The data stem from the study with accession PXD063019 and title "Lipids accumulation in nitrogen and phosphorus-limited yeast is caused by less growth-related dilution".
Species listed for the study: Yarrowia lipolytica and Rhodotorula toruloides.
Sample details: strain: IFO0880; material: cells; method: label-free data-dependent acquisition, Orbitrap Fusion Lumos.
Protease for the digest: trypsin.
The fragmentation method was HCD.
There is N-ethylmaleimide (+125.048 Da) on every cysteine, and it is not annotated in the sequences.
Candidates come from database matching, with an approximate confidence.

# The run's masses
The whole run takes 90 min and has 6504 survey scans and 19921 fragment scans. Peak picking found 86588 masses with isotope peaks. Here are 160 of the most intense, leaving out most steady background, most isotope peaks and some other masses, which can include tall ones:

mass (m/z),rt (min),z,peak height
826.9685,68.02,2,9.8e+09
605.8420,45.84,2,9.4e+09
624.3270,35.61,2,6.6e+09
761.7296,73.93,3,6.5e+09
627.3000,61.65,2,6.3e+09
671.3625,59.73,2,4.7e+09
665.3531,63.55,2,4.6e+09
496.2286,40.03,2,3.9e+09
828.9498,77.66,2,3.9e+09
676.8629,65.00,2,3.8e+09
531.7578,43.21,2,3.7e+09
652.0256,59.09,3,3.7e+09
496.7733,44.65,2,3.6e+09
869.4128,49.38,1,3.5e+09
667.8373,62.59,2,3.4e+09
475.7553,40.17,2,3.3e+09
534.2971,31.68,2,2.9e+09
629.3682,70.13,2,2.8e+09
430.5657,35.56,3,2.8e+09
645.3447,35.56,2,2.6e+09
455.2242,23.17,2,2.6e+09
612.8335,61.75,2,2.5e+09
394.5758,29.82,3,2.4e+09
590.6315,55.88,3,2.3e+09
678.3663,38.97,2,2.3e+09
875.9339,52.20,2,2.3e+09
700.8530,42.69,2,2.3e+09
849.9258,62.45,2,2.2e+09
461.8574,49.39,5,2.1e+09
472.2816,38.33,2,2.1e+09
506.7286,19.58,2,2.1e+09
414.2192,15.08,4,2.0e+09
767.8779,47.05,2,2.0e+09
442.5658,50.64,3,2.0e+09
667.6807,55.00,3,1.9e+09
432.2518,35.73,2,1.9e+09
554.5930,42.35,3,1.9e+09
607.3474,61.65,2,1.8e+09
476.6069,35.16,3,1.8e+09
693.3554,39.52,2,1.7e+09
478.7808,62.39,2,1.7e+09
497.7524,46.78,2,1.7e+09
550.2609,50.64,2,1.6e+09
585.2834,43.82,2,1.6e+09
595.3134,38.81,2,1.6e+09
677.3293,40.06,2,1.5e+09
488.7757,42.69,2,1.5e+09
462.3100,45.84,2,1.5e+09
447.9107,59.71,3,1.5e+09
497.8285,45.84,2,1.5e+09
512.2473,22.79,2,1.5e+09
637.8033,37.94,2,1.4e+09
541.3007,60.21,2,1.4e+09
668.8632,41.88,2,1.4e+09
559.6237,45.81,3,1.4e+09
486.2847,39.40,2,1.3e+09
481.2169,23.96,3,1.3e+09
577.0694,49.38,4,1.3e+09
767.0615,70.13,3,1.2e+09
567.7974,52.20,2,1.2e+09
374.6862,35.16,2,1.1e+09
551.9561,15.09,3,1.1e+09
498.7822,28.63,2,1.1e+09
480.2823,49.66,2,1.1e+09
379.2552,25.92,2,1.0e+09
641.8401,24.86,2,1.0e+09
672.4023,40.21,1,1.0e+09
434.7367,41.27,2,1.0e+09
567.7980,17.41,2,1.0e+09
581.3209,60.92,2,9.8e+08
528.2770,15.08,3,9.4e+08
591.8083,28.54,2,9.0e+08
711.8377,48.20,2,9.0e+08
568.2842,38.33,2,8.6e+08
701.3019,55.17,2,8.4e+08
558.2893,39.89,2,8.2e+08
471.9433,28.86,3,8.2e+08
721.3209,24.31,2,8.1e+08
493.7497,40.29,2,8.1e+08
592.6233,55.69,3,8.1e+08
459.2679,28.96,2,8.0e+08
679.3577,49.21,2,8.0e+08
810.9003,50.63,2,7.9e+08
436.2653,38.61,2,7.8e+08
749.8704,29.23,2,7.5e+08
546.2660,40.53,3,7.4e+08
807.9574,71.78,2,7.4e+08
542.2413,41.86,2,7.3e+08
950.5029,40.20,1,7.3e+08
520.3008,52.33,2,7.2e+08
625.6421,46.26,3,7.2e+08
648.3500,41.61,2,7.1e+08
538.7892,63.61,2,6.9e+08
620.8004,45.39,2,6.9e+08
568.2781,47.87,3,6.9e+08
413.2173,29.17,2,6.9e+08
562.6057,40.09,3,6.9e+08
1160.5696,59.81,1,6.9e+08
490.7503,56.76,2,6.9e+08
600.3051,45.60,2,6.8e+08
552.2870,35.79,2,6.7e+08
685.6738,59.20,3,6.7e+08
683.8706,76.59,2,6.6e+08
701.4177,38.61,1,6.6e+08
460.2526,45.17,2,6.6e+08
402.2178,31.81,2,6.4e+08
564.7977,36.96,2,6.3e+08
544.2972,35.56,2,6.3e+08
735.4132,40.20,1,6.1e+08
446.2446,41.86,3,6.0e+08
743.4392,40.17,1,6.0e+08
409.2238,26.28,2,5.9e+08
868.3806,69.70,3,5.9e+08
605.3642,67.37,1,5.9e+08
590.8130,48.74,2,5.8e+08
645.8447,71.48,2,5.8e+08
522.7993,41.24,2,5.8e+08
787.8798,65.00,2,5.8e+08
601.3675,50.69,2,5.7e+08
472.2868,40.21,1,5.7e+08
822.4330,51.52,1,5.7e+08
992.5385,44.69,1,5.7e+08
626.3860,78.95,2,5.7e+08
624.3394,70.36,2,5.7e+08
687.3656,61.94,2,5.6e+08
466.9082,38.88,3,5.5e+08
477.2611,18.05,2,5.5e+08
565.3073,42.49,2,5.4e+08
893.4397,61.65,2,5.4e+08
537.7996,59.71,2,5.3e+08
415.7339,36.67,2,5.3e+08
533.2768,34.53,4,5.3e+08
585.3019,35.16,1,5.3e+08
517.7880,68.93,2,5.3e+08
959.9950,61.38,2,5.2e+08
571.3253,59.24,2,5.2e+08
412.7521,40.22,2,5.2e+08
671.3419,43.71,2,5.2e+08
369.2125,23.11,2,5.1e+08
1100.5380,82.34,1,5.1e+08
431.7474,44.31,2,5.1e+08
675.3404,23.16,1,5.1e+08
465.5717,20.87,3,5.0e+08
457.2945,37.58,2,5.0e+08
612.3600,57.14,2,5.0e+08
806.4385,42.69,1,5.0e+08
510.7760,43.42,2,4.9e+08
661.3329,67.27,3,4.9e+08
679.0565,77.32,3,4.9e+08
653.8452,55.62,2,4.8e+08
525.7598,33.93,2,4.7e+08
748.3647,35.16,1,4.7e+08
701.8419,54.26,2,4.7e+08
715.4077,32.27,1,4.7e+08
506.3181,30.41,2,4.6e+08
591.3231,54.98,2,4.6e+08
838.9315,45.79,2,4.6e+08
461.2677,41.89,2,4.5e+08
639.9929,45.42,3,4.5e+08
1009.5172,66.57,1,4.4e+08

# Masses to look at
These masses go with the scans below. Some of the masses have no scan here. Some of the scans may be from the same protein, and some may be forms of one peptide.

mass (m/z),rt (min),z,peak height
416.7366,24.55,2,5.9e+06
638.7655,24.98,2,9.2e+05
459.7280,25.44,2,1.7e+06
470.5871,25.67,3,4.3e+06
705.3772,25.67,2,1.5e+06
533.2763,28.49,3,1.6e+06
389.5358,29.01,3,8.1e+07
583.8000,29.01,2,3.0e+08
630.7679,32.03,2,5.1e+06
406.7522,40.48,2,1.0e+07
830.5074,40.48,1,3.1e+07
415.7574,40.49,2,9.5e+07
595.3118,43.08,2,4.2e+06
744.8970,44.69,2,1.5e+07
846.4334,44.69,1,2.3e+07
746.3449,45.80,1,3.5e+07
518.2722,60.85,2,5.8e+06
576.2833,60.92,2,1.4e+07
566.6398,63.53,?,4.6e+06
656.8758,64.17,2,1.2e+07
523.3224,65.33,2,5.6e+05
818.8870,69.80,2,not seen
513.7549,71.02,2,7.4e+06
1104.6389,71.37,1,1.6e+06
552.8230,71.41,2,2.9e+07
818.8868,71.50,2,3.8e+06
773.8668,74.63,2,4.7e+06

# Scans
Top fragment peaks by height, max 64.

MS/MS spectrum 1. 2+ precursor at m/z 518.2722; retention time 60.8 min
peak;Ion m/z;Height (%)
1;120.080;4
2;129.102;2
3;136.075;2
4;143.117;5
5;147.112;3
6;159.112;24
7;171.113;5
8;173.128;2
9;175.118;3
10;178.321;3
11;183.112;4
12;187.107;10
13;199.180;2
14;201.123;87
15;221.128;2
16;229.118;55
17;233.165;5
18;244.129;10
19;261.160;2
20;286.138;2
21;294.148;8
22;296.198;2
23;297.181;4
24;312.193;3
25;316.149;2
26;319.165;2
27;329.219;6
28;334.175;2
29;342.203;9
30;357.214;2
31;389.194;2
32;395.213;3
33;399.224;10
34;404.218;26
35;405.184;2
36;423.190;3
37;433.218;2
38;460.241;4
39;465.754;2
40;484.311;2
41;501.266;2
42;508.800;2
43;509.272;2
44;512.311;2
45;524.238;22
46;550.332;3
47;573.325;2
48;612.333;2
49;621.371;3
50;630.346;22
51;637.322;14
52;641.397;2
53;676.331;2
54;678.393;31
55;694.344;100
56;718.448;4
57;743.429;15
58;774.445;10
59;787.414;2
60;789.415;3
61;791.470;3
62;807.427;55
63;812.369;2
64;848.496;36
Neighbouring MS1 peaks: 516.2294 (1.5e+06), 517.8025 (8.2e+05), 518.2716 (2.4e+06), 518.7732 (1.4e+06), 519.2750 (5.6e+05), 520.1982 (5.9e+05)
Rank 1: DLLGLTEM[Oxidation]K
Estimated confidence: near certain, 99%
Competing matches: nothing close
Protein: BY PROTMAP: gi|472583837|gb|EMS21461.1| exportin-1 [Rhodosporidium toruloides NP11] gi|647402254|emb|CDR48536.1| RHTO0S18e02212g1_1 [Rhodosporidium toruloides] (FGENESH: predicted gene_4.45, A0A0K3CC03)
Fragment assignments:
147.112	y1
294.148	y2
423.190	y3
524.238	y4
637.322	y5
319.165	y5^2+
694.344	y6
807.427	y7
404.218	y7^2+
229.118	b2
342.203	b3
399.224	b4
512.311	b5
129.102	y1-H2O
405.184	y3-H2O
460.241	y4-CH4SO
573.325	y5-CH4SO
630.346	y6-CH4SO
676.331	y6-H2O
743.429	y7-CH4SO
789.415	y7-H2O
395.213	y7-H2O^2+
201.123	a2
484.311	a5
509.272	precursor-H2O^2+
143.117	int. LG-CO
171.113	int. LG

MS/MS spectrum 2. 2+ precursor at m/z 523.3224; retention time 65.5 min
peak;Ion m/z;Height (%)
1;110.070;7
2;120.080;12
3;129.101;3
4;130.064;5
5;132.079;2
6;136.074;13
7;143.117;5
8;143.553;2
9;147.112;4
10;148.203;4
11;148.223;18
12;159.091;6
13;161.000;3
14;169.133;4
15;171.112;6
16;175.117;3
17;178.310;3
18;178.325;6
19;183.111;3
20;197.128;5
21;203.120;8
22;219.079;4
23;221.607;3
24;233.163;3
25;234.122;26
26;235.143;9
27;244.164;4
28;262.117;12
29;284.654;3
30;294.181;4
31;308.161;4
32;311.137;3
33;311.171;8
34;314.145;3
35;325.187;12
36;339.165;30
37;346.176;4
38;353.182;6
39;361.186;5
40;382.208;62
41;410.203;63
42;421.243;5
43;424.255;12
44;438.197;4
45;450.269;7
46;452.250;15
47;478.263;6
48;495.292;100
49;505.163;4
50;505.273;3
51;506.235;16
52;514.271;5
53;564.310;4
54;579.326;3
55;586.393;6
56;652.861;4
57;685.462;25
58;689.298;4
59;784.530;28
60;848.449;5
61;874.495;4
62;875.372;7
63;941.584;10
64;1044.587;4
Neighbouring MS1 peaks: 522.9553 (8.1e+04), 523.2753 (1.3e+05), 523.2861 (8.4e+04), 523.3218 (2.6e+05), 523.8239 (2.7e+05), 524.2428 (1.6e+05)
Rank 1: NFVVQVIVK
Estimated confidence: very likely, 90%
Competing matches: nothing close
Protein: BY PROTMAP: gi|472583837|gb|EMS21461.1| exportin-1 [Rhodosporidium toruloides NP11] gi|647402254|emb|CDR48536.1| RHTO0S18e02212g1_1 [Rhodosporidium toruloides] (FGENESH: predicted gene_4.45, A0A0K3CC03)
Fragment assignments:
147.112	y1
586.393	y5
685.462	y6
784.530	y7
262.117	b2
361.186	b3
129.101	y1-H2O
234.122	a2
120.080	Imm-F

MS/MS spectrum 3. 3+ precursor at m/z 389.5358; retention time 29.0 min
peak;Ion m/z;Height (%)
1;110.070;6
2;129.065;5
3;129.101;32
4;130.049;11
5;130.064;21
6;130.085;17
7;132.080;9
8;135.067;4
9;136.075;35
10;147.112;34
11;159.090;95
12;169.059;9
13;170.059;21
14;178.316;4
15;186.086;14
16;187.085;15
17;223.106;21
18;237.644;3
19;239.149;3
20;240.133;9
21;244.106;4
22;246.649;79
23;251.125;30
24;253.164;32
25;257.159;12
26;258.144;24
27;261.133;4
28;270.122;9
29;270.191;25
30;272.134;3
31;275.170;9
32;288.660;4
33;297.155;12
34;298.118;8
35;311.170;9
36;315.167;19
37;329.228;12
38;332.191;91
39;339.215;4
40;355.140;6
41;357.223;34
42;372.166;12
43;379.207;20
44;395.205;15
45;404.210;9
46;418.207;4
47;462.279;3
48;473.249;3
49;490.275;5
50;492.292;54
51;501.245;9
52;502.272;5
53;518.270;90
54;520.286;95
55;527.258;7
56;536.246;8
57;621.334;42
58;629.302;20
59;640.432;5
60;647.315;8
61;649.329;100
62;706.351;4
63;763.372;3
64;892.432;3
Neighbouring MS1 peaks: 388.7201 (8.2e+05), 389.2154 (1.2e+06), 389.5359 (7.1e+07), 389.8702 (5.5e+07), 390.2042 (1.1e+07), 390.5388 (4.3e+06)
Rank 1: LRSYEWGQK
Estimated confidence: near certain, 99%
Competing matches: nothing close
Protein: Ribosomal protein L37 (FGENESH: predicted gene_1.338, A0A0K3C732)
Fragment assignments:
147.112	y1
275.170	y2
332.191	y3
518.270	y4
647.315	y5
527.258	y8^2+
270.191	b2
357.223	b3
520.286	b4
649.329	b5
418.207	b6^2+
892.432	b7
129.101	y1-H2O
130.085	y1-NH3
257.159	y2-H2O
258.144	y2-NH3
315.167	y3-NH3
501.245	y4-NH3
251.125	y4-NH3^2+
629.302	y5-H2O
253.164	b2-NH3
339.215	b3-H2O
502.272	b4-H2O
329.228	a3
492.292	a4
621.334	a5
186.086	int. GQ
244.106	int. WG
372.166	int. WGQ
536.246	int. RSYE
136.075	Imm-Y
159.090	Imm-W

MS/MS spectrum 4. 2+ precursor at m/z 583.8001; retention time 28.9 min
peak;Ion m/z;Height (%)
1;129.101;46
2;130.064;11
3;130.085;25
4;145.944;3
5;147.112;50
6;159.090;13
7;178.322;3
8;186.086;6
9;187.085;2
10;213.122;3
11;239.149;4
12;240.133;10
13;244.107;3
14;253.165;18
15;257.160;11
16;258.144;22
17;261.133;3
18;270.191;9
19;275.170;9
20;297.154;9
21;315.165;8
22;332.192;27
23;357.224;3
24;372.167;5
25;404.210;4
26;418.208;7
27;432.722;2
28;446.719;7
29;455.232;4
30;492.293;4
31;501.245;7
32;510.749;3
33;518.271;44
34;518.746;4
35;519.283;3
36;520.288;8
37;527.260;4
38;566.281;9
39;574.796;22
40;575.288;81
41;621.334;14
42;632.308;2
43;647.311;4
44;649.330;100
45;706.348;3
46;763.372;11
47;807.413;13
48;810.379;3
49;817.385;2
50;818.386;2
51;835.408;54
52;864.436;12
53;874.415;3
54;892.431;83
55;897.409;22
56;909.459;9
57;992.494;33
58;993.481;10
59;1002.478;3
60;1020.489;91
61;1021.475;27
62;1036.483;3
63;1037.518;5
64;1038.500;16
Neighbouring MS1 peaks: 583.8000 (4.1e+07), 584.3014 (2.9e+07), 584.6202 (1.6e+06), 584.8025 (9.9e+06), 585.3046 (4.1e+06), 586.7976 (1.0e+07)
Same neutral mass as scan 3, at another charge and at about the same time. Recurring here: scan 3's b6^2+, b7, y1, y2, y3, y4, y5 and y8^2+.
Rank 1: LRSYEWGQK
Estimated confidence: near certain, 99%
Competing matches: nothing close
Protein: Ribosomal protein L37 (FGENESH: predicted gene_1.338, A0A0K3C732)
Fragment assignments:
147.112	y1
275.170	y2
332.192	y3
518.271	y4
647.311	y5
810.379	y6
897.409	y7
527.260	y8^2+
270.191	b2
357.224	b3
520.288	b4
649.330	b5
835.408	b6
418.208	b6^2+
892.431	b7
446.719	b7^2+
1020.489	b8
510.749	b8^2+
129.101	y1-H2O
130.085	y1-NH3
257.160	y2-H2O
258.144	y2-NH3
315.165	y3-NH3
501.245	y4-NH3
1036.483	y8-NH3
518.746	y8-NH3^2+
253.165	b2-NH3
632.308	b5-NH3
818.386	b6-NH3
874.415	b7-H2O
1002.478	b8-H2O
492.293	a4
621.334	a5
807.413	a6
864.436	a7
992.494	a8
574.796	precursor-H2O^2+
575.288	precursor-NH3^2+
186.086	int. GQ
244.107	int. WG
372.167	int. WGQ
159.090	Imm-W

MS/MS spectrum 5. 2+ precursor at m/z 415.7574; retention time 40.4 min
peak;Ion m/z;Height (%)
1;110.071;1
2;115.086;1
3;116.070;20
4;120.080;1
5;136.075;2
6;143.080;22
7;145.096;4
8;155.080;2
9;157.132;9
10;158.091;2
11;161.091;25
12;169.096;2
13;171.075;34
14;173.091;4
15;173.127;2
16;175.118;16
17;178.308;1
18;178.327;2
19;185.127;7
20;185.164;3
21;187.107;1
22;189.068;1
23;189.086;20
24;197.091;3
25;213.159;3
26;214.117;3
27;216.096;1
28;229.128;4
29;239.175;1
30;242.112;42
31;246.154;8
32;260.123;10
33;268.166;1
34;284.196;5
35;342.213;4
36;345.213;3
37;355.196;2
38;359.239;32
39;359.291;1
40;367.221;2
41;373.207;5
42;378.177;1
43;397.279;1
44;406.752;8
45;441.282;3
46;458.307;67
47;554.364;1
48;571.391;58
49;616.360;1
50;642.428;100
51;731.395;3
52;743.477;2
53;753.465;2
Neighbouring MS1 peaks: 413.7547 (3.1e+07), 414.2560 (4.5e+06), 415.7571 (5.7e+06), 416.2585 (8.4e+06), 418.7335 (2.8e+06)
Rank 1: STALVLAR
Estimated confidence: near certain, 99%
Competing matches: nothing close
Protein: BY PROTMAP: gi|472583837|gb|EMS21461.1| exportin-1 [Rhodosporidium toruloides NP11] gi|647402254|emb|CDR48536.1| RHTO0S18e02212g1_1 [Rhodosporidium toruloides] (FGENESH: predicted gene_4.45, A0A0K3CC03)
Fragment assignments:
175.118	y1
246.154	y2
359.239	y3
458.307	y4
571.391	y5
642.428	y6
743.477	y7
189.086	b2
260.123	b3
373.207	b4
158.091	y1-NH3
229.128	y2-NH3
342.213	y3-NH3
441.282	y4-NH3
554.364	y5-NH3
171.075	b2-H2O
242.112	b3-H2O
355.196	b4-H2O
161.091	a2
345.213	a4
406.752	precursor-H2O^2+
145.096	int. TA-CO
155.080	int. TA-H2O
157.132	int. AL-CO
173.091	int. TA
185.127	int. AL
185.164	int. LV-CO
213.159	int. LV
284.196	int. ALV
397.279	int. ALVL

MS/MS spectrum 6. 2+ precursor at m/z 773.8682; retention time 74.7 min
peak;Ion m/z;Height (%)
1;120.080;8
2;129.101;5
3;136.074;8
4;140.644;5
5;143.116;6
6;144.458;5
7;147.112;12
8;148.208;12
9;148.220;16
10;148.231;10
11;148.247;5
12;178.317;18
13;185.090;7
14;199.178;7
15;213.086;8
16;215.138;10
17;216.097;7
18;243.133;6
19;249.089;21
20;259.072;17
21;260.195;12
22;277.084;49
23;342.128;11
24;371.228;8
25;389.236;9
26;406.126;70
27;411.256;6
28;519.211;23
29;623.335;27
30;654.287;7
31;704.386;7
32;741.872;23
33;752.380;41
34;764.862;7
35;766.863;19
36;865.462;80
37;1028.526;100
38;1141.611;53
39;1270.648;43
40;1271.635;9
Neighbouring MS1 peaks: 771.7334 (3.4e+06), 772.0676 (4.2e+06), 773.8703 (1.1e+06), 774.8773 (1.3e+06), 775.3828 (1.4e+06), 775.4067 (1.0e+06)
Rank 1: M[Oxidation]EELYIESFEIK
Estimated confidence: near certain, 99%
Competing matches: nothing close
Protein: Pre-rRNA-processing protein PNO1 (FGENESH: predicted gene_6.240, A0A0K3CFV9)
Fragment assignments:
147.112	y1
260.195	y2
389.236	y3
623.335	y5
752.380	y6
865.462	y7
1028.526	y8
1141.611	y9
1270.648	y10
277.084	b2
406.126	b3
519.211	b4
129.101	y1-H2O
371.228	y3-H2O
213.086	b2-CH4SO
259.072	b2-H2O
342.128	b3-CH4SO
249.089	a2
741.872	precursor-CH4SO^2+
764.862	precursor-H2O^2+
215.138	int. EL-CO
243.133	int. EL
120.080	Imm-F
136.074	Imm-Y

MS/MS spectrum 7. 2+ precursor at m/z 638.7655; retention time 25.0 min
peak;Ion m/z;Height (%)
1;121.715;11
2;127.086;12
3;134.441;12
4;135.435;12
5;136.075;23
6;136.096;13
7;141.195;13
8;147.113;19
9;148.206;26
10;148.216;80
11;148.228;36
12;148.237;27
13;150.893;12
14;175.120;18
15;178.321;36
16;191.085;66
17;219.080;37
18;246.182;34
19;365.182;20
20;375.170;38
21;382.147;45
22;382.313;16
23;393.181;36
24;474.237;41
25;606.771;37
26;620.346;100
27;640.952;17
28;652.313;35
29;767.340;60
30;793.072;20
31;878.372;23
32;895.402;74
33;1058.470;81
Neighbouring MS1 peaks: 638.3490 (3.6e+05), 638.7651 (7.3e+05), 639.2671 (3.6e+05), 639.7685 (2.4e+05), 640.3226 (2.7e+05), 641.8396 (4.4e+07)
Rank 1: M[Oxidation]AYQDYENAR
Estimated confidence: near certain, 99%
Competing matches: nothing close
Protein: BY PROTMAP: gi|472587890|gb|EMS25386.1| transcriptional regulator Ngg1 [Rhodosporidium toruloides NP11] gi|647401606|emb|CDR47968.1| RHTO0S15e04324g1_1 [Rhodosporidium toruloides] (FGENESH: predicted gene_7.360, A0A0K3CEG7)
Fragment assignments:
175.120	y1
652.313	y5
767.340	y6
895.402	y7
1058.470	y8
219.080	b2
382.147	b3
375.170	y6-H2O^2+
878.372	y7-NH3
191.085	a2
606.771	precursor-CH4SO^2+
136.075	Imm-Y

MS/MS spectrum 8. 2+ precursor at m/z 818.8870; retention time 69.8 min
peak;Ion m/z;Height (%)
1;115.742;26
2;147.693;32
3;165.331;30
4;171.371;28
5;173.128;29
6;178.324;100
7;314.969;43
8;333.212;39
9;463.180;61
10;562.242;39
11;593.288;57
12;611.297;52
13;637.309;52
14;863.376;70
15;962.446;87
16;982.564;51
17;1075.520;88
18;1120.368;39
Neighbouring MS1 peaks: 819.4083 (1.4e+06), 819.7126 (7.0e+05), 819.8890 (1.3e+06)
Rank 1: DFAEVIVANDDDSVK
Estimated confidence: very likely, 90%
Competing matches: nothing close
Protein: Acyl-CoA N-acyltransferase (FGENESH: predicted gene_3.32, A0A0K3CAZ7)
Fragment assignments:
333.212	y3
863.376	y8
962.446	y9
1075.520	y10
463.180	b4
562.242	b5

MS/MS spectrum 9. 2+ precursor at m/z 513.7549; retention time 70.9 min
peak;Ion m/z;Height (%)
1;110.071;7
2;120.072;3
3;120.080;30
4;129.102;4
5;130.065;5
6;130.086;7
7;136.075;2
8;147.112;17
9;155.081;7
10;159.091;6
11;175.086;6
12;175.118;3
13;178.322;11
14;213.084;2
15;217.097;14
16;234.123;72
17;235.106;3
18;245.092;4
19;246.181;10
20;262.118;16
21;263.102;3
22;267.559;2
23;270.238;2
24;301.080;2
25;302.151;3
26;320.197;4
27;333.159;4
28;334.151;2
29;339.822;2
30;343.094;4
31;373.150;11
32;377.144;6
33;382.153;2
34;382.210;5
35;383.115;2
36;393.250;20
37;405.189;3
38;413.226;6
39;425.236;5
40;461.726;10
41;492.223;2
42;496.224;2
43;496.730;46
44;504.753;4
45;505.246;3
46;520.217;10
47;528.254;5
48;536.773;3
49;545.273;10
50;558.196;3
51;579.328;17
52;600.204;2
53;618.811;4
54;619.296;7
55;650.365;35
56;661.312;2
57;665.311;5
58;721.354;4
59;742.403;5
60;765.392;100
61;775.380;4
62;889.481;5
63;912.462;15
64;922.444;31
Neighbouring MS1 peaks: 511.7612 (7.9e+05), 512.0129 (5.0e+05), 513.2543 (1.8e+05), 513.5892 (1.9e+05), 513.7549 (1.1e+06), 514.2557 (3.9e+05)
Rank 1: NFDAWFVK
Estimated confidence: near certain, 99%
Competing matches: nothing close
Protein: Acyl-CoA N-acyltransferase (FGENESH: predicted gene_3.32, A0A0K3CAZ7)
Fragment assignments:
147.112	y1
246.181	y2
393.250	y3
579.328	y4
650.365	y5
765.392	y6
912.462	y7
262.118	b2
377.144	b3
129.102	y1-H2O
130.086	y1-NH3
245.092	b2-NH3
234.123	a2
504.753	precursor-H2O^2+
505.246	precursor-NH3^2+
235.106	int. FD-CO
263.102	int. FD
373.150	int. DAW
405.189	int. AWF
520.217	int. FDAW
120.080	Imm-F
159.091	Imm-W

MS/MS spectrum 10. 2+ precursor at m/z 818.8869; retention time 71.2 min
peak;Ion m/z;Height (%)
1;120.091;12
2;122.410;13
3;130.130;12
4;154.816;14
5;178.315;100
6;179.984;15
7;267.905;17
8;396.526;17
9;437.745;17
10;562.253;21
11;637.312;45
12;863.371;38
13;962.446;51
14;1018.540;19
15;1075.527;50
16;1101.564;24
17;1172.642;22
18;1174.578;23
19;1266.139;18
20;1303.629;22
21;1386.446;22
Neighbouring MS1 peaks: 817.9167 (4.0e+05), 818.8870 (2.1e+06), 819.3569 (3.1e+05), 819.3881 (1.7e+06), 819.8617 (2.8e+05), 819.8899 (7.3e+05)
Same precursor as scan 8. The peaks in common include scan 8's b5, y8, y9 and y10.
Rank 1: DFAEVIVANDDDSVK
Estimated confidence: very likely, 90%
Competing matches: nothing close
Protein: Acyl-CoA N-acyltransferase (FGENESH: predicted gene_3.32, A0A0K3CAZ7)
Fragment assignments:
863.371	y8
962.446	y9
1075.527	y10
1174.578	y11
1303.629	y12
562.253	b5

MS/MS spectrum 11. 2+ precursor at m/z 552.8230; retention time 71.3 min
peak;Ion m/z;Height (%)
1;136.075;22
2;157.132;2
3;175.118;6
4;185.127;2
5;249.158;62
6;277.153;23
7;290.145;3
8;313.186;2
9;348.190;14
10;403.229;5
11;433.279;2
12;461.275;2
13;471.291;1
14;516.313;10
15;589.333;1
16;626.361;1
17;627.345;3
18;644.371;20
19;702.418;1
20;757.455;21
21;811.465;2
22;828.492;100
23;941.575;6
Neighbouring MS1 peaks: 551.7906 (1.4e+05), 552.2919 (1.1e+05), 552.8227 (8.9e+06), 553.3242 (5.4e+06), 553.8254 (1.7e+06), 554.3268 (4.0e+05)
Rank 1: YIALQILDR
Estimated confidence: near certain, 99%
Competing matches: nothing close
Protein: BY PROTMAP: gi|472583837|gb|EMS21461.1| exportin-1 [Rhodosporidium toruloides NP11] gi|647402254|emb|CDR48536.1| RHTO0S18e02212g1_1 [Rhodosporidium toruloides] (FGENESH: predicted gene_4.45, A0A0K3CC03)
Fragment assignments:
175.118	y1
290.145	y2
403.229	y3
516.313	y4
644.371	y5
757.455	y6
828.492	y7
941.575	y8
471.291	y8^2+
277.153	b2
348.190	b3
461.275	b4
589.333	b5
702.418	b6
626.361	y5-H2O
627.345	y5-NH3
811.465	y7-NH3
249.158	a2
433.279	a4
157.132	int. IA-CO
185.127	int. IA
313.186	int. ALQ
136.075	Imm-Y

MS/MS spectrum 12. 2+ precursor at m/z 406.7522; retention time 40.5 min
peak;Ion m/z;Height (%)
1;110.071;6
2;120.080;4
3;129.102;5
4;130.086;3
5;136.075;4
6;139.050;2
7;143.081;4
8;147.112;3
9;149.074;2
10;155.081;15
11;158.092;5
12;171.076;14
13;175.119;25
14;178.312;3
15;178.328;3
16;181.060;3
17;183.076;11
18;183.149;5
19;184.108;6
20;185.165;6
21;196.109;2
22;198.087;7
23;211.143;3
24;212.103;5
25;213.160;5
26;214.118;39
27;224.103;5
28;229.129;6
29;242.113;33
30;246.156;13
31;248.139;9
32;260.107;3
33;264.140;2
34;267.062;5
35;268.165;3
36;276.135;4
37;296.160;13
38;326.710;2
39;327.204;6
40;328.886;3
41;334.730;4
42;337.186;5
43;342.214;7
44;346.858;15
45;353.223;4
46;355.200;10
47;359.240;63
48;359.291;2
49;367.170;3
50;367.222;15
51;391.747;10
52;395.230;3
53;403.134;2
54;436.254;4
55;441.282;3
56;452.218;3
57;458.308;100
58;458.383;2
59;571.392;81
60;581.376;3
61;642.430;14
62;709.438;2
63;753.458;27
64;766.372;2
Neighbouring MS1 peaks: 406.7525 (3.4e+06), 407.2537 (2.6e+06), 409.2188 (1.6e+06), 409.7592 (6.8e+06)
Relative to scan 5, this peptide measures about 18.01 Da lighter. The peaks in common include scan 5's y1, y2, y3, y4, y5 and y6. Shifted by that mass: scan 5's b2 to 171.076, b3 to 242.113, b4 to 355.200.
Rank 1: ST[Dehydrated]ALVLAR
Estimated confidence: toss-up, 55%
Competing matches: S[Dehydrated]TALVLAR - long shot, 35%
Protein: BY PROTMAP: gi|472583837|gb|EMS21461.1| exportin-1 [Rhodosporidium toruloides NP11] gi|647402254|emb|CDR48536.1| RHTO0S18e02212g1_1 [Rhodosporidium toruloides] (FGENESH: predicted gene_4.45, A0A0K3CC03)
Fragment assignments, assuming the first:
175.119	y1
246.156	y2
359.240	y3
458.308	y4
571.392	y5
642.430	y6
171.076	b2
242.113	b3
355.200	b4
158.092	y1-NH3
229.129	y2-NH3
342.214	y3-NH3
441.282	y4-NH3
224.103	b3-H2O
337.186	b4-H2O
436.254	b5-H2O
143.081	a2
214.118	a3
327.204	a4
155.081	int. T[Dehydrated]A
185.165	int. LV-CO
213.160	int. LV
268.165	int. T[Dehydrated]AL

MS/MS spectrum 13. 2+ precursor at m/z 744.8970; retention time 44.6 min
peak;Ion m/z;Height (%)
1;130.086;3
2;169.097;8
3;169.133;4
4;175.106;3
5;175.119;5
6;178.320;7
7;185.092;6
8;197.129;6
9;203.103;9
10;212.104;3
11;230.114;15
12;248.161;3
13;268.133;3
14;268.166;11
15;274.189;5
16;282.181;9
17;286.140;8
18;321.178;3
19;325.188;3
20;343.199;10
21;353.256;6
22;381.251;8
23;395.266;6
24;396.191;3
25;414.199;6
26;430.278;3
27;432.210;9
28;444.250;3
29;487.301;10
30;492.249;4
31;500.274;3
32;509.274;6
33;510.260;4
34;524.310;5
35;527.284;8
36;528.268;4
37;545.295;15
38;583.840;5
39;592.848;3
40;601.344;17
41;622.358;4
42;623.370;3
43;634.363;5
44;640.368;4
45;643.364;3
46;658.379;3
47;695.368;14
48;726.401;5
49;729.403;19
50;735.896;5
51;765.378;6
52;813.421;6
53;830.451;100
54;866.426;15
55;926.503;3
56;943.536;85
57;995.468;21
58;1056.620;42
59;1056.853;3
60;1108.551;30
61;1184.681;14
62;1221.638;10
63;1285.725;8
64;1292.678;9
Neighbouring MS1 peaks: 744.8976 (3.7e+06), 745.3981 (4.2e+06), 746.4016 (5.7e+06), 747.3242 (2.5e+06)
Rank 1: VPAILETSSNTQTK
Estimated confidence: near certain, 99%
Competing matches: nothing close
Protein: BY PROTMAP: gi|472583837|gb|EMS21461.1| exportin-1 [Rhodosporidium toruloides NP11] gi|647402254|emb|CDR48536.1| RHTO0S18e02212g1_1 [Rhodosporidium toruloides] (FGENESH: predicted gene_4.45, A0A0K3CC03)
Fragment assignments:
248.161	y2
765.378	y7
866.426	y8
995.468	y9
1108.551	y10
1221.638	y11
1292.678	y12
695.368	y13^2+
197.129	b2
268.166	b3
381.251	b4
130.086	y1-NH3
169.133	a2
353.256	a4
735.896	precursor-H2O^2+
282.181	int. PAI
395.266	int. PAIL
524.310	int. PAILE
Apparently also in the isolation window: TTTQLITQNGGVVR (2+, m/z 744.41): y1 175.119, b2 203.103, y2 274.189, y4 430.278, b4 432.210, y5 487.301, b5 545.295, y6 601.344, b6 658.379, y7 729.403, y8 830.451, y9 943.536, y10 1056.620, y11 1184.681, y12 1285.725

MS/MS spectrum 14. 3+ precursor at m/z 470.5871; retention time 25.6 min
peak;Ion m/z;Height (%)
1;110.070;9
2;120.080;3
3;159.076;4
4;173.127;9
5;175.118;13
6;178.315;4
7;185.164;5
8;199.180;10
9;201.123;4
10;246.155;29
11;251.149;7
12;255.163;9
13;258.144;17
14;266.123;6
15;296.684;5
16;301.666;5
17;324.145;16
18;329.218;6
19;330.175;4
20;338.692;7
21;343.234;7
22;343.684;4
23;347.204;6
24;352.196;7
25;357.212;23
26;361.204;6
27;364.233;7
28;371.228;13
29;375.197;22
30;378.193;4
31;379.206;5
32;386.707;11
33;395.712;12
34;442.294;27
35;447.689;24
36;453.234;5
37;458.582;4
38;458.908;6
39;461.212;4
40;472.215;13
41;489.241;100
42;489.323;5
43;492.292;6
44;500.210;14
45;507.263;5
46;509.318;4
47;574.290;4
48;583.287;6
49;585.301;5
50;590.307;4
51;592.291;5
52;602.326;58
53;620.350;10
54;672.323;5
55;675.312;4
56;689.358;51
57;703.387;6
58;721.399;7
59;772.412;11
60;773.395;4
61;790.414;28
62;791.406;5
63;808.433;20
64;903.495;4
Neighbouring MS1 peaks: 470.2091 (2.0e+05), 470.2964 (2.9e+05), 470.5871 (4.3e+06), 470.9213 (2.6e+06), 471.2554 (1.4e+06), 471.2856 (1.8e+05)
Rank 1: LLHQQTSLNEAR
Estimated confidence: near certain, 99%
Competing matches: nothing close
Protein: BY PROTMAP: gi|472587890|gb|EMS25386.1| transcriptional regulator Ngg1 [Rhodosporidium toruloides NP11] gi|647401606|emb|CDR47968.1| RHTO0S15e04324g1_1 [Rhodosporidium toruloides] (FGENESH: predicted gene_7.360, A0A0K3CEG7)
Fragment assignments:
175.118	y1
246.155	y2
375.197	y3
489.241	y4
602.326	y5
301.666	y5^2+
689.358	y6
790.414	y7
395.712	y7^2+
592.291	y10^2+
364.233	b3
492.292	b4
620.350	b5
721.399	b6
361.204	b6^2+
808.433	b7
472.215	y4-NH3
585.301	y5-NH3
672.323	y6-NH3
386.707	y7-H2O^2+
583.287	y10-H2O^2+
703.387	b6-H2O
352.196	b6-H2O^2+
791.406	b7-NH3
903.495	b8-H2O
574.290	b10-NH3^2+
199.180	a2
173.127	int. SL-CO
201.123	int. SL
251.149	int. LH
266.123	int. HQ
379.206	int. LHQ
110.070	Imm-H

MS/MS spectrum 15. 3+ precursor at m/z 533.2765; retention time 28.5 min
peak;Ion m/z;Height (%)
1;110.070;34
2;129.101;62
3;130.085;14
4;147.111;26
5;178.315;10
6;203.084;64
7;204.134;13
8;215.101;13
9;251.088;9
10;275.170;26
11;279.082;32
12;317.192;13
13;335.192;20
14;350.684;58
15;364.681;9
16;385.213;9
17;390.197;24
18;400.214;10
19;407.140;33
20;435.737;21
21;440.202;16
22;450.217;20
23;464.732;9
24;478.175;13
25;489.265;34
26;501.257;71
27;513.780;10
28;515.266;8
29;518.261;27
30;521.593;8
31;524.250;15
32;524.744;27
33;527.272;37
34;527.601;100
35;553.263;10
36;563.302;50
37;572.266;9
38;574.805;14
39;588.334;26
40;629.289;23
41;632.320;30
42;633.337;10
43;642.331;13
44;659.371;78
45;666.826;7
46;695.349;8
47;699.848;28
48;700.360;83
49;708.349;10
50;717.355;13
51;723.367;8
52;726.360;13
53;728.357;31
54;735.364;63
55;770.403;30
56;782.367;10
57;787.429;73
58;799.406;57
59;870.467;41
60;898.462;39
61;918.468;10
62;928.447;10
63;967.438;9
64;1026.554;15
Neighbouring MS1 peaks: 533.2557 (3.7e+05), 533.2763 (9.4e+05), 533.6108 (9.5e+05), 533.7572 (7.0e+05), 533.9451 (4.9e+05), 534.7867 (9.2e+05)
Rank 1: KADQEGVAVHLDSTK
Estimated confidence: near certain, 99%
Competing matches: nothing close
Protein: Acyl-CoA N-acyltransferase (FGENESH: predicted gene_3.32, A0A0K3CAZ7)
Fragment assignments:
147.111	y1
335.192	y3
450.217	y4
563.302	y5
700.360	y6
350.684	y6^2+
400.214	y7^2+
870.467	y8
435.737	y8^2+
1026.554	y10
513.780	y10^2+
642.331	y12^2+
699.848	y13^2+
735.364	y14^2+
572.266	b5
629.289	b6
728.357	b7
364.681	b7^2+
898.462	b9
518.261	b10^2+
574.805	b11^2+
632.320	b12^2+
726.360	b14^2+
129.101	y1-H2O
130.085	y1-NH3
782.367	b8-NH3
666.826	b13-H2O^2+
717.355	b14-H2O^2+
527.272	precursor-H2O^3+
527.601	precursor-NH3^3+
799.406	precursor^2+
110.070	Imm-H

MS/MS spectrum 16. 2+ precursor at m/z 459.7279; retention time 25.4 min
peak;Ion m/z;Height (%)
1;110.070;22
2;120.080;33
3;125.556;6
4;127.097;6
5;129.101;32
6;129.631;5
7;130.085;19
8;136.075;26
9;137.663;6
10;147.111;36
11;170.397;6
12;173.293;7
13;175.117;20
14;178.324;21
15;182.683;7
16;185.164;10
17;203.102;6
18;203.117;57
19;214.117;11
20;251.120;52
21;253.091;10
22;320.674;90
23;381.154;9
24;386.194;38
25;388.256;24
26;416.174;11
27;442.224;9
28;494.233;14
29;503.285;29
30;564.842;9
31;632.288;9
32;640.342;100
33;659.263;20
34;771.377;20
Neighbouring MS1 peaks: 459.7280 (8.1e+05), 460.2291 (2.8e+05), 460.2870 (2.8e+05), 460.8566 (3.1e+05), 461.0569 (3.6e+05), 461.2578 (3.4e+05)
Rank 1: FMHDAGIK
Estimated confidence: near certain, 99%
Competing matches: nothing close
Protein: Acyl-CoA N-acyltransferase (FGENESH: predicted gene_3.32, A0A0K3CAZ7)
Fragment assignments:
147.111	y1
388.256	y4
503.285	y5
640.342	y6
320.674	y6^2+
771.377	y7
386.194	y7^2+
416.174	b3
659.263	b6
129.101	y1-H2O
130.085	y1-NH3
251.120	a2
253.091	int. HD
381.154	int. HDAG
110.070	Imm-H
120.080	Imm-F

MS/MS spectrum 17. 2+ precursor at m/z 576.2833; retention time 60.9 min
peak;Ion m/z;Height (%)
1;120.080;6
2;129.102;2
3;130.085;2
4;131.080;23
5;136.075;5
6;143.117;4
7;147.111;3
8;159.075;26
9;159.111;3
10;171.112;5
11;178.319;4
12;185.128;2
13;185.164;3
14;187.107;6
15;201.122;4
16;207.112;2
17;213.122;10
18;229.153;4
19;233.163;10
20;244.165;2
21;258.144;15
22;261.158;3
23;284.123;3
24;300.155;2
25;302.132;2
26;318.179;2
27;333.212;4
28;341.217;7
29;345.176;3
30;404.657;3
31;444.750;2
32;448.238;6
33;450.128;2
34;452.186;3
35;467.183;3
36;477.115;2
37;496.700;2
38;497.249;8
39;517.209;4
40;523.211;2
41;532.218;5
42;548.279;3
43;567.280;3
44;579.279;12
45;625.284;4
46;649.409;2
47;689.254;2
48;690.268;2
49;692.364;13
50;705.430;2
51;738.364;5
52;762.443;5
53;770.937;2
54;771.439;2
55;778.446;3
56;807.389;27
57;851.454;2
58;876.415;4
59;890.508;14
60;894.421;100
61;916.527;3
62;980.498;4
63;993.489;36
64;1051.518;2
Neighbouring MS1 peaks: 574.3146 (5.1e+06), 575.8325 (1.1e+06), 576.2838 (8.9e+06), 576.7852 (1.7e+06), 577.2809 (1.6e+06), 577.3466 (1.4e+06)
Rank 1: SAVSDIMDSVK
Estimated confidence: near certain, 99%
Competing matches: nothing close
Protein: Exocyst complex component sec6 (Rt10032_c06g2588, A0A511KDW2)
Fragment assignments:
147.111	y1
333.212	y3
448.238	y4
579.279	y5
692.364	y6
807.389	y7
894.421	y8
993.489	y9
497.249	y9^2+
159.075	b2
258.144	b3
345.176	b4
129.102	y1-H2O
130.085	y1-NH3
229.153	y2-NH3
876.415	y8-H2O
131.080	a2
567.280	precursor-H2O^2+
143.117	int. AV-CO
159.111	int. VS-CO
171.112	int. AV
187.107	int. VS
284.123	int. VSD-H2O
302.132	int. VSD

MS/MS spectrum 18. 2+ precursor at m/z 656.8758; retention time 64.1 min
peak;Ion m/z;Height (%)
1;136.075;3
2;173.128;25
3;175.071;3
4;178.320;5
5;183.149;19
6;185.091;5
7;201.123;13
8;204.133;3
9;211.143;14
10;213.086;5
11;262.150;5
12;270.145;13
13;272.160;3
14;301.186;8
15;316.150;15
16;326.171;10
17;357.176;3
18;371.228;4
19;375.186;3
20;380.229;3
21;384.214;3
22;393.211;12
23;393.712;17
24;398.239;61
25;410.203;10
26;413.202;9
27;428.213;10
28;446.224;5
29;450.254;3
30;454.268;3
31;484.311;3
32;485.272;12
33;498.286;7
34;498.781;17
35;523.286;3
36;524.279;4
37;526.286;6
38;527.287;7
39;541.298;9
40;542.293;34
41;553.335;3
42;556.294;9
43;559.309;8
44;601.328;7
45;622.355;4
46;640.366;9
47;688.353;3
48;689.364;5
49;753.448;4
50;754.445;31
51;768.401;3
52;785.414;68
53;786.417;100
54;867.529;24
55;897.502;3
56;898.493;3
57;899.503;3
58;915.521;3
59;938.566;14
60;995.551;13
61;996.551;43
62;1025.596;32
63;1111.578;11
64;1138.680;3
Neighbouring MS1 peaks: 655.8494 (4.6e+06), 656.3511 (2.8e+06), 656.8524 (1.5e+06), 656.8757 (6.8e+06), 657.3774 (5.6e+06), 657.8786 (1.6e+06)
Rank 1: SSISALVLGSPPGK
Estimated confidence: near certain, 99%
Competing matches: nothing close
Protein: Pre-rRNA-processing protein PNO1 (FGENESH: predicted gene_6.240, A0A0K3CFV9)
Fragment assignments:
204.133	y2
301.186	y3
398.239	y4
485.272	y5
542.293	y6
754.445	y8
867.529	y9
938.566	y10
1025.596	y11
1138.680	y12
175.071	b2
375.186	b4
446.224	b5
559.309	b6
915.521	b10
380.229	y4-H2O
524.279	y6-H2O
270.145	b3-H2O
357.176	b4-H2O
428.213	b5-H2O
541.298	b6-H2O
640.366	b7-H2O
753.448	b8-H2O
897.502	b10-H2O
272.160	int. ISA
371.228	int. SALV
Apparently also in the isolation window: SLDPLPSPLESR (2+, m/z 655.85): b2 201.123, y2 262.150, b3 316.150, b4 413.202, b5 526.286, y5 601.328, y7 785.414, y8 898.493, y9 995.551

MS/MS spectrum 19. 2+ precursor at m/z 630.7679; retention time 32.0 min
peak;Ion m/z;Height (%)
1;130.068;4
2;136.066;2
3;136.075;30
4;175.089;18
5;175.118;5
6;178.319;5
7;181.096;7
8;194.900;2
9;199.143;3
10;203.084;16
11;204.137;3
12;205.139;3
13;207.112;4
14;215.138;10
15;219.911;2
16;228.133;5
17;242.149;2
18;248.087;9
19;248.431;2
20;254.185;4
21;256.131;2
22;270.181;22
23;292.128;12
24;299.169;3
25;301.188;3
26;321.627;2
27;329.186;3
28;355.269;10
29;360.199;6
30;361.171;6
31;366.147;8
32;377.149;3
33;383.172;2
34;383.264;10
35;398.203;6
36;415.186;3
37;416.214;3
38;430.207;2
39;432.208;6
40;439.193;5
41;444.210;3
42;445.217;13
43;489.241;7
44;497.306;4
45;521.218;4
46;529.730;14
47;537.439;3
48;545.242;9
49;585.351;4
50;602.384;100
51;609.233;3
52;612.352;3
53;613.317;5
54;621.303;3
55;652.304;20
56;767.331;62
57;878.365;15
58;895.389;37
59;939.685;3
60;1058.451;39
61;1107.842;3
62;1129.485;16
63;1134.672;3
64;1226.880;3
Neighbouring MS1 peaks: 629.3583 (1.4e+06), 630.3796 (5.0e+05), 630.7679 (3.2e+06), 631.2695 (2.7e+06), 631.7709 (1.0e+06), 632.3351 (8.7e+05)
Compared with scan 7, the neutral mass is about 16.00 Da lighter. Recurring here: scan 7's y1, y5, y6, y7 and y8. Shifted by that mass: scan 7's b2 to 203.084, b3 to 366.147.
Rank 1: MAYQDYENAR
Estimated confidence: near certain, 99%
Competing matches: nothing close
Protein: BY PROTMAP: gi|472587890|gb|EMS25386.1| transcriptional regulator Ngg1 [Rhodosporidium toruloides NP11] gi|647401606|emb|CDR47968.1| RHTO0S15e04324g1_1 [Rhodosporidium toruloides] (FGENESH: predicted gene_7.360, A0A0K3CEG7)
Fragment assignments:
175.118	y1
360.199	y3
489.241	y4
652.304	y5
767.331	y6
895.389	y7
1058.451	y8
529.730	y8^2+
1129.485	y9
203.084	b2
366.147	b3
609.233	b5
878.365	y7-NH3
439.193	y7-H2O^2+
521.218	y8-NH3^2+
175.089	a2
292.128	int. YQ
136.075	Imm-Y

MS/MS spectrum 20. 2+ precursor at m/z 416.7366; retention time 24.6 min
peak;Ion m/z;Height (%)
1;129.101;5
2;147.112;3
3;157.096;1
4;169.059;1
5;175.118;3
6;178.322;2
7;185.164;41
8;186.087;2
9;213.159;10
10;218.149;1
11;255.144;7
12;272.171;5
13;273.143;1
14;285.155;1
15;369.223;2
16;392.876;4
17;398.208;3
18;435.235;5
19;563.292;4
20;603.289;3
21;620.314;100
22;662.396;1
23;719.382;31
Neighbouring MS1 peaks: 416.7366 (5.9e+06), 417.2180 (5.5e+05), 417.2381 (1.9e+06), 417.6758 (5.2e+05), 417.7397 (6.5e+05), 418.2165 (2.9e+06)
Rank 1: IVGQYPR
Estimated confidence: near certain, 99%
Competing matches: nothing close
Protein: BY PROTMAP: gi|472583837|gb|EMS21461.1| exportin-1 [Rhodosporidium toruloides NP11] gi|647402254|emb|CDR48536.1| RHTO0S18e02212g1_1 [Rhodosporidium toruloides] (FGENESH: predicted gene_4.45, A0A0K3CC03)
Fragment assignments:
175.118	y1
272.171	y2
435.235	y3
563.292	y4
620.314	y5
719.382	y6
213.159	b2
255.144	y2-NH3
603.289	y5-NH3
185.164	a2
129.101	int. VG-CO
157.096	int. VG
186.087	int. GQ
285.155	int. VGQ

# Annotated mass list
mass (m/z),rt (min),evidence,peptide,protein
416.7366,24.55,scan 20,IVGQYPR,BY PROTMAP: gi|472583837|gb|EMS21461.1| exportin-1 [Rhodosporidium toruloides NP11] gi|647402254|emb|CDR48536.1| RHTO0S18e02212g1_1 [Rhodosporidium toruloides] (A0A0K3CC03)
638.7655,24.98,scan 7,M[Oxidation]AYQDYENAR,BY PROTMAP: gi|472587890|gb|EMS25386.1| transcriptional regulator Ngg1 [Rhodosporidium toruloides NP11] gi|647401606|emb|CDR47968.1| RHTO0S15e04324g1_1 [Rhodosporidium toruloides] (A0A0K3CEG7)
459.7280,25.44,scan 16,FMHDAGIK,Acyl-CoA N-acyltransferase (A0A0K3CAZ7)
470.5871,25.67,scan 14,LLHQQTSLNEAR,BY PROTMAP: gi|472587890|gb|EMS25386.1| transcriptional regulator Ngg1 [Rhodosporidium toruloides NP11] gi|647401606|emb|CDR47968.1| RHTO0S15e04324g1_1 [Rhodosporidium toruloides] (A0A0K3CEG7)
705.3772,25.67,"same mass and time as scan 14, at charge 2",LLHQQTSLNEAR,BY PROTMAP: gi|472587890|gb|EMS25386.1| transcriptional regulator Ngg1 [Rhodosporidium toruloides NP11] gi|647401606|emb|CDR47968.1| RHTO0S15e04324g1_1 [Rhodosporidium toruloides] (A0A0K3CEG7)
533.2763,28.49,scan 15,KADQEGVAVHLDSTK,Acyl-CoA N-acyltransferase (A0A0K3CAZ7)
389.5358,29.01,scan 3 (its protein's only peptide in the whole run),LRSYEWGQK,Ribosomal protein L37 (A0A0K3C732) (rests on one peptide)
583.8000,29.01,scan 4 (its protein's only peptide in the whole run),LRSYEWGQK,Ribosomal protein L37 (A0A0K3C732) (rests on one peptide)
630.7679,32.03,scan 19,MAYQDYENAR,BY PROTMAP: gi|472587890|gb|EMS25386.1| transcriptional regulator Ngg1 [Rhodosporidium toruloides NP11] gi|647401606|emb|CDR47968.1| RHTO0S15e04324g1_1 [Rhodosporidium toruloides] (A0A0K3CEG7)
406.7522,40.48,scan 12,ST[Dehydrated]ALVLAR (site uncertain),BY PROTMAP: gi|472583837|gb|EMS21461.1| exportin-1 [Rhodosporidium toruloides NP11] gi|647402254|emb|CDR48536.1| RHTO0S18e02212g1_1 [Rhodosporidium toruloides] (A0A0K3CC03)
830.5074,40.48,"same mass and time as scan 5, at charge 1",STALVLAR,BY PROTMAP: gi|472583837|gb|EMS21461.1| exportin-1 [Rhodosporidium toruloides NP11] gi|647402254|emb|CDR48536.1| RHTO0S18e02212g1_1 [Rhodosporidium toruloides] (A0A0K3CC03)
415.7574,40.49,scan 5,STALVLAR,BY PROTMAP: gi|472583837|gb|EMS21461.1| exportin-1 [Rhodosporidium toruloides NP11] gi|647402254|emb|CDR48536.1| RHTO0S18e02212g1_1 [Rhodosporidium toruloides] (A0A0K3CC03)
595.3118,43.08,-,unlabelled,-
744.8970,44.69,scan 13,VPAILETSSNTQTK,BY PROTMAP: gi|472583837|gb|EMS21461.1| exportin-1 [Rhodosporidium toruloides NP11] gi|647402254|emb|CDR48536.1| RHTO0S18e02212g1_1 [Rhodosporidium toruloides] (A0A0K3CC03)
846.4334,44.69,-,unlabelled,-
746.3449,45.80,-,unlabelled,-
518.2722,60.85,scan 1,DLLGLTEM[Oxidation]K,BY PROTMAP: gi|472583837|gb|EMS21461.1| exportin-1 [Rhodosporidium toruloides NP11] gi|647402254|emb|CDR48536.1| RHTO0S18e02212g1_1 [Rhodosporidium toruloides] (A0A0K3CC03)
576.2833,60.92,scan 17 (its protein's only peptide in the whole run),SAVSDIMDSVK,Exocyst complex component sec6 (A0A511KDW2) (rests on one peptide)
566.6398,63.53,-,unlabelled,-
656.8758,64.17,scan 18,SSISALVLGSPPGK,Pre-rRNA-processing protein PNO1 (A0A0K3CFV9)
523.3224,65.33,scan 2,NFVVQVIVK,BY PROTMAP: gi|472583837|gb|EMS21461.1| exportin-1 [Rhodosporidium toruloides NP11] gi|647402254|emb|CDR48536.1| RHTO0S18e02212g1_1 [Rhodosporidium toruloides] (A0A0K3CC03)
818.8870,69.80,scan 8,DFAEVIVANDDDSVK,Acyl-CoA N-acyltransferase (A0A0K3CAZ7)
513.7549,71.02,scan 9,NFDAWFVK,Acyl-CoA N-acyltransferase (A0A0K3CAZ7)
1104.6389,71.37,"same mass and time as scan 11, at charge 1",YIALQILDR,BY PROTMAP: gi|472583837|gb|EMS21461.1| exportin-1 [Rhodosporidium toruloides NP11] gi|647402254|emb|CDR48536.1| RHTO0S18e02212g1_1 [Rhodosporidium toruloides] (A0A0K3CC03)
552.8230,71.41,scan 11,YIALQILDR,BY PROTMAP: gi|472583837|gb|EMS21461.1| exportin-1 [Rhodosporidium toruloides NP11] gi|647402254|emb|CDR48536.1| RHTO0S18e02212g1_1 [Rhodosporidium toruloides] (A0A0K3CC03)
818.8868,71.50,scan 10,DFAEVIVANDDDSVK,Acyl-CoA N-acyltransferase (A0A0K3CAZ7)
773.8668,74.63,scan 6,M[Oxidation]EELYIESFEIK,Pre-rRNA-processing protein PNO1 (A0A0K3CFV9)

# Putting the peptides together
- Scans 1, 2, 5, 11, 12, 13 and 20: 6 peptides of BY PROTMAP: gi|472583837|gb|EMS21461.1| exportin-1 [Rhodosporidium toruloides NP11] gi|647402254|emb|CDR48536.1| RHTO0S18e02212g1_1 [Rhodosporidium toruloides] (FGENESH: predicted gene_4.45, A0A0K3CC03). These scans cover residues 51-73, 92-100, 533-541, 557-563 and 954-961 of its 1085 residues.
- Scans 6 and 18: 2 peptides of Pre-rRNA-processing protein PNO1 (FGENESH: predicted gene_6.240, A0A0K3CFV9). These scans cover residues 244-255 and 312-325 of its 341 residues.
- Scans 7, 14 and 19: 2 peptides of BY PROTMAP: gi|472587890|gb|EMS25386.1| transcriptional regulator Ngg1 [Rhodosporidium toruloides NP11] gi|647401606|emb|CDR47968.1| RHTO0S15e04324g1_1 [Rhodosporidium toruloides] (FGENESH: predicted gene_7.360, A0A0K3CEG7). These scans cover residues 542-553 and 565-574 of its 702 residues.
- Scans 8, 9, 10, 15 and 16: 4 peptides of Acyl-CoA N-acyltransferase (FGENESH: predicted gene_3.32, A0A0K3CAZ7). These scans cover residues 112-119, 150-164, 238-245 and 377-391 of its 402 residues.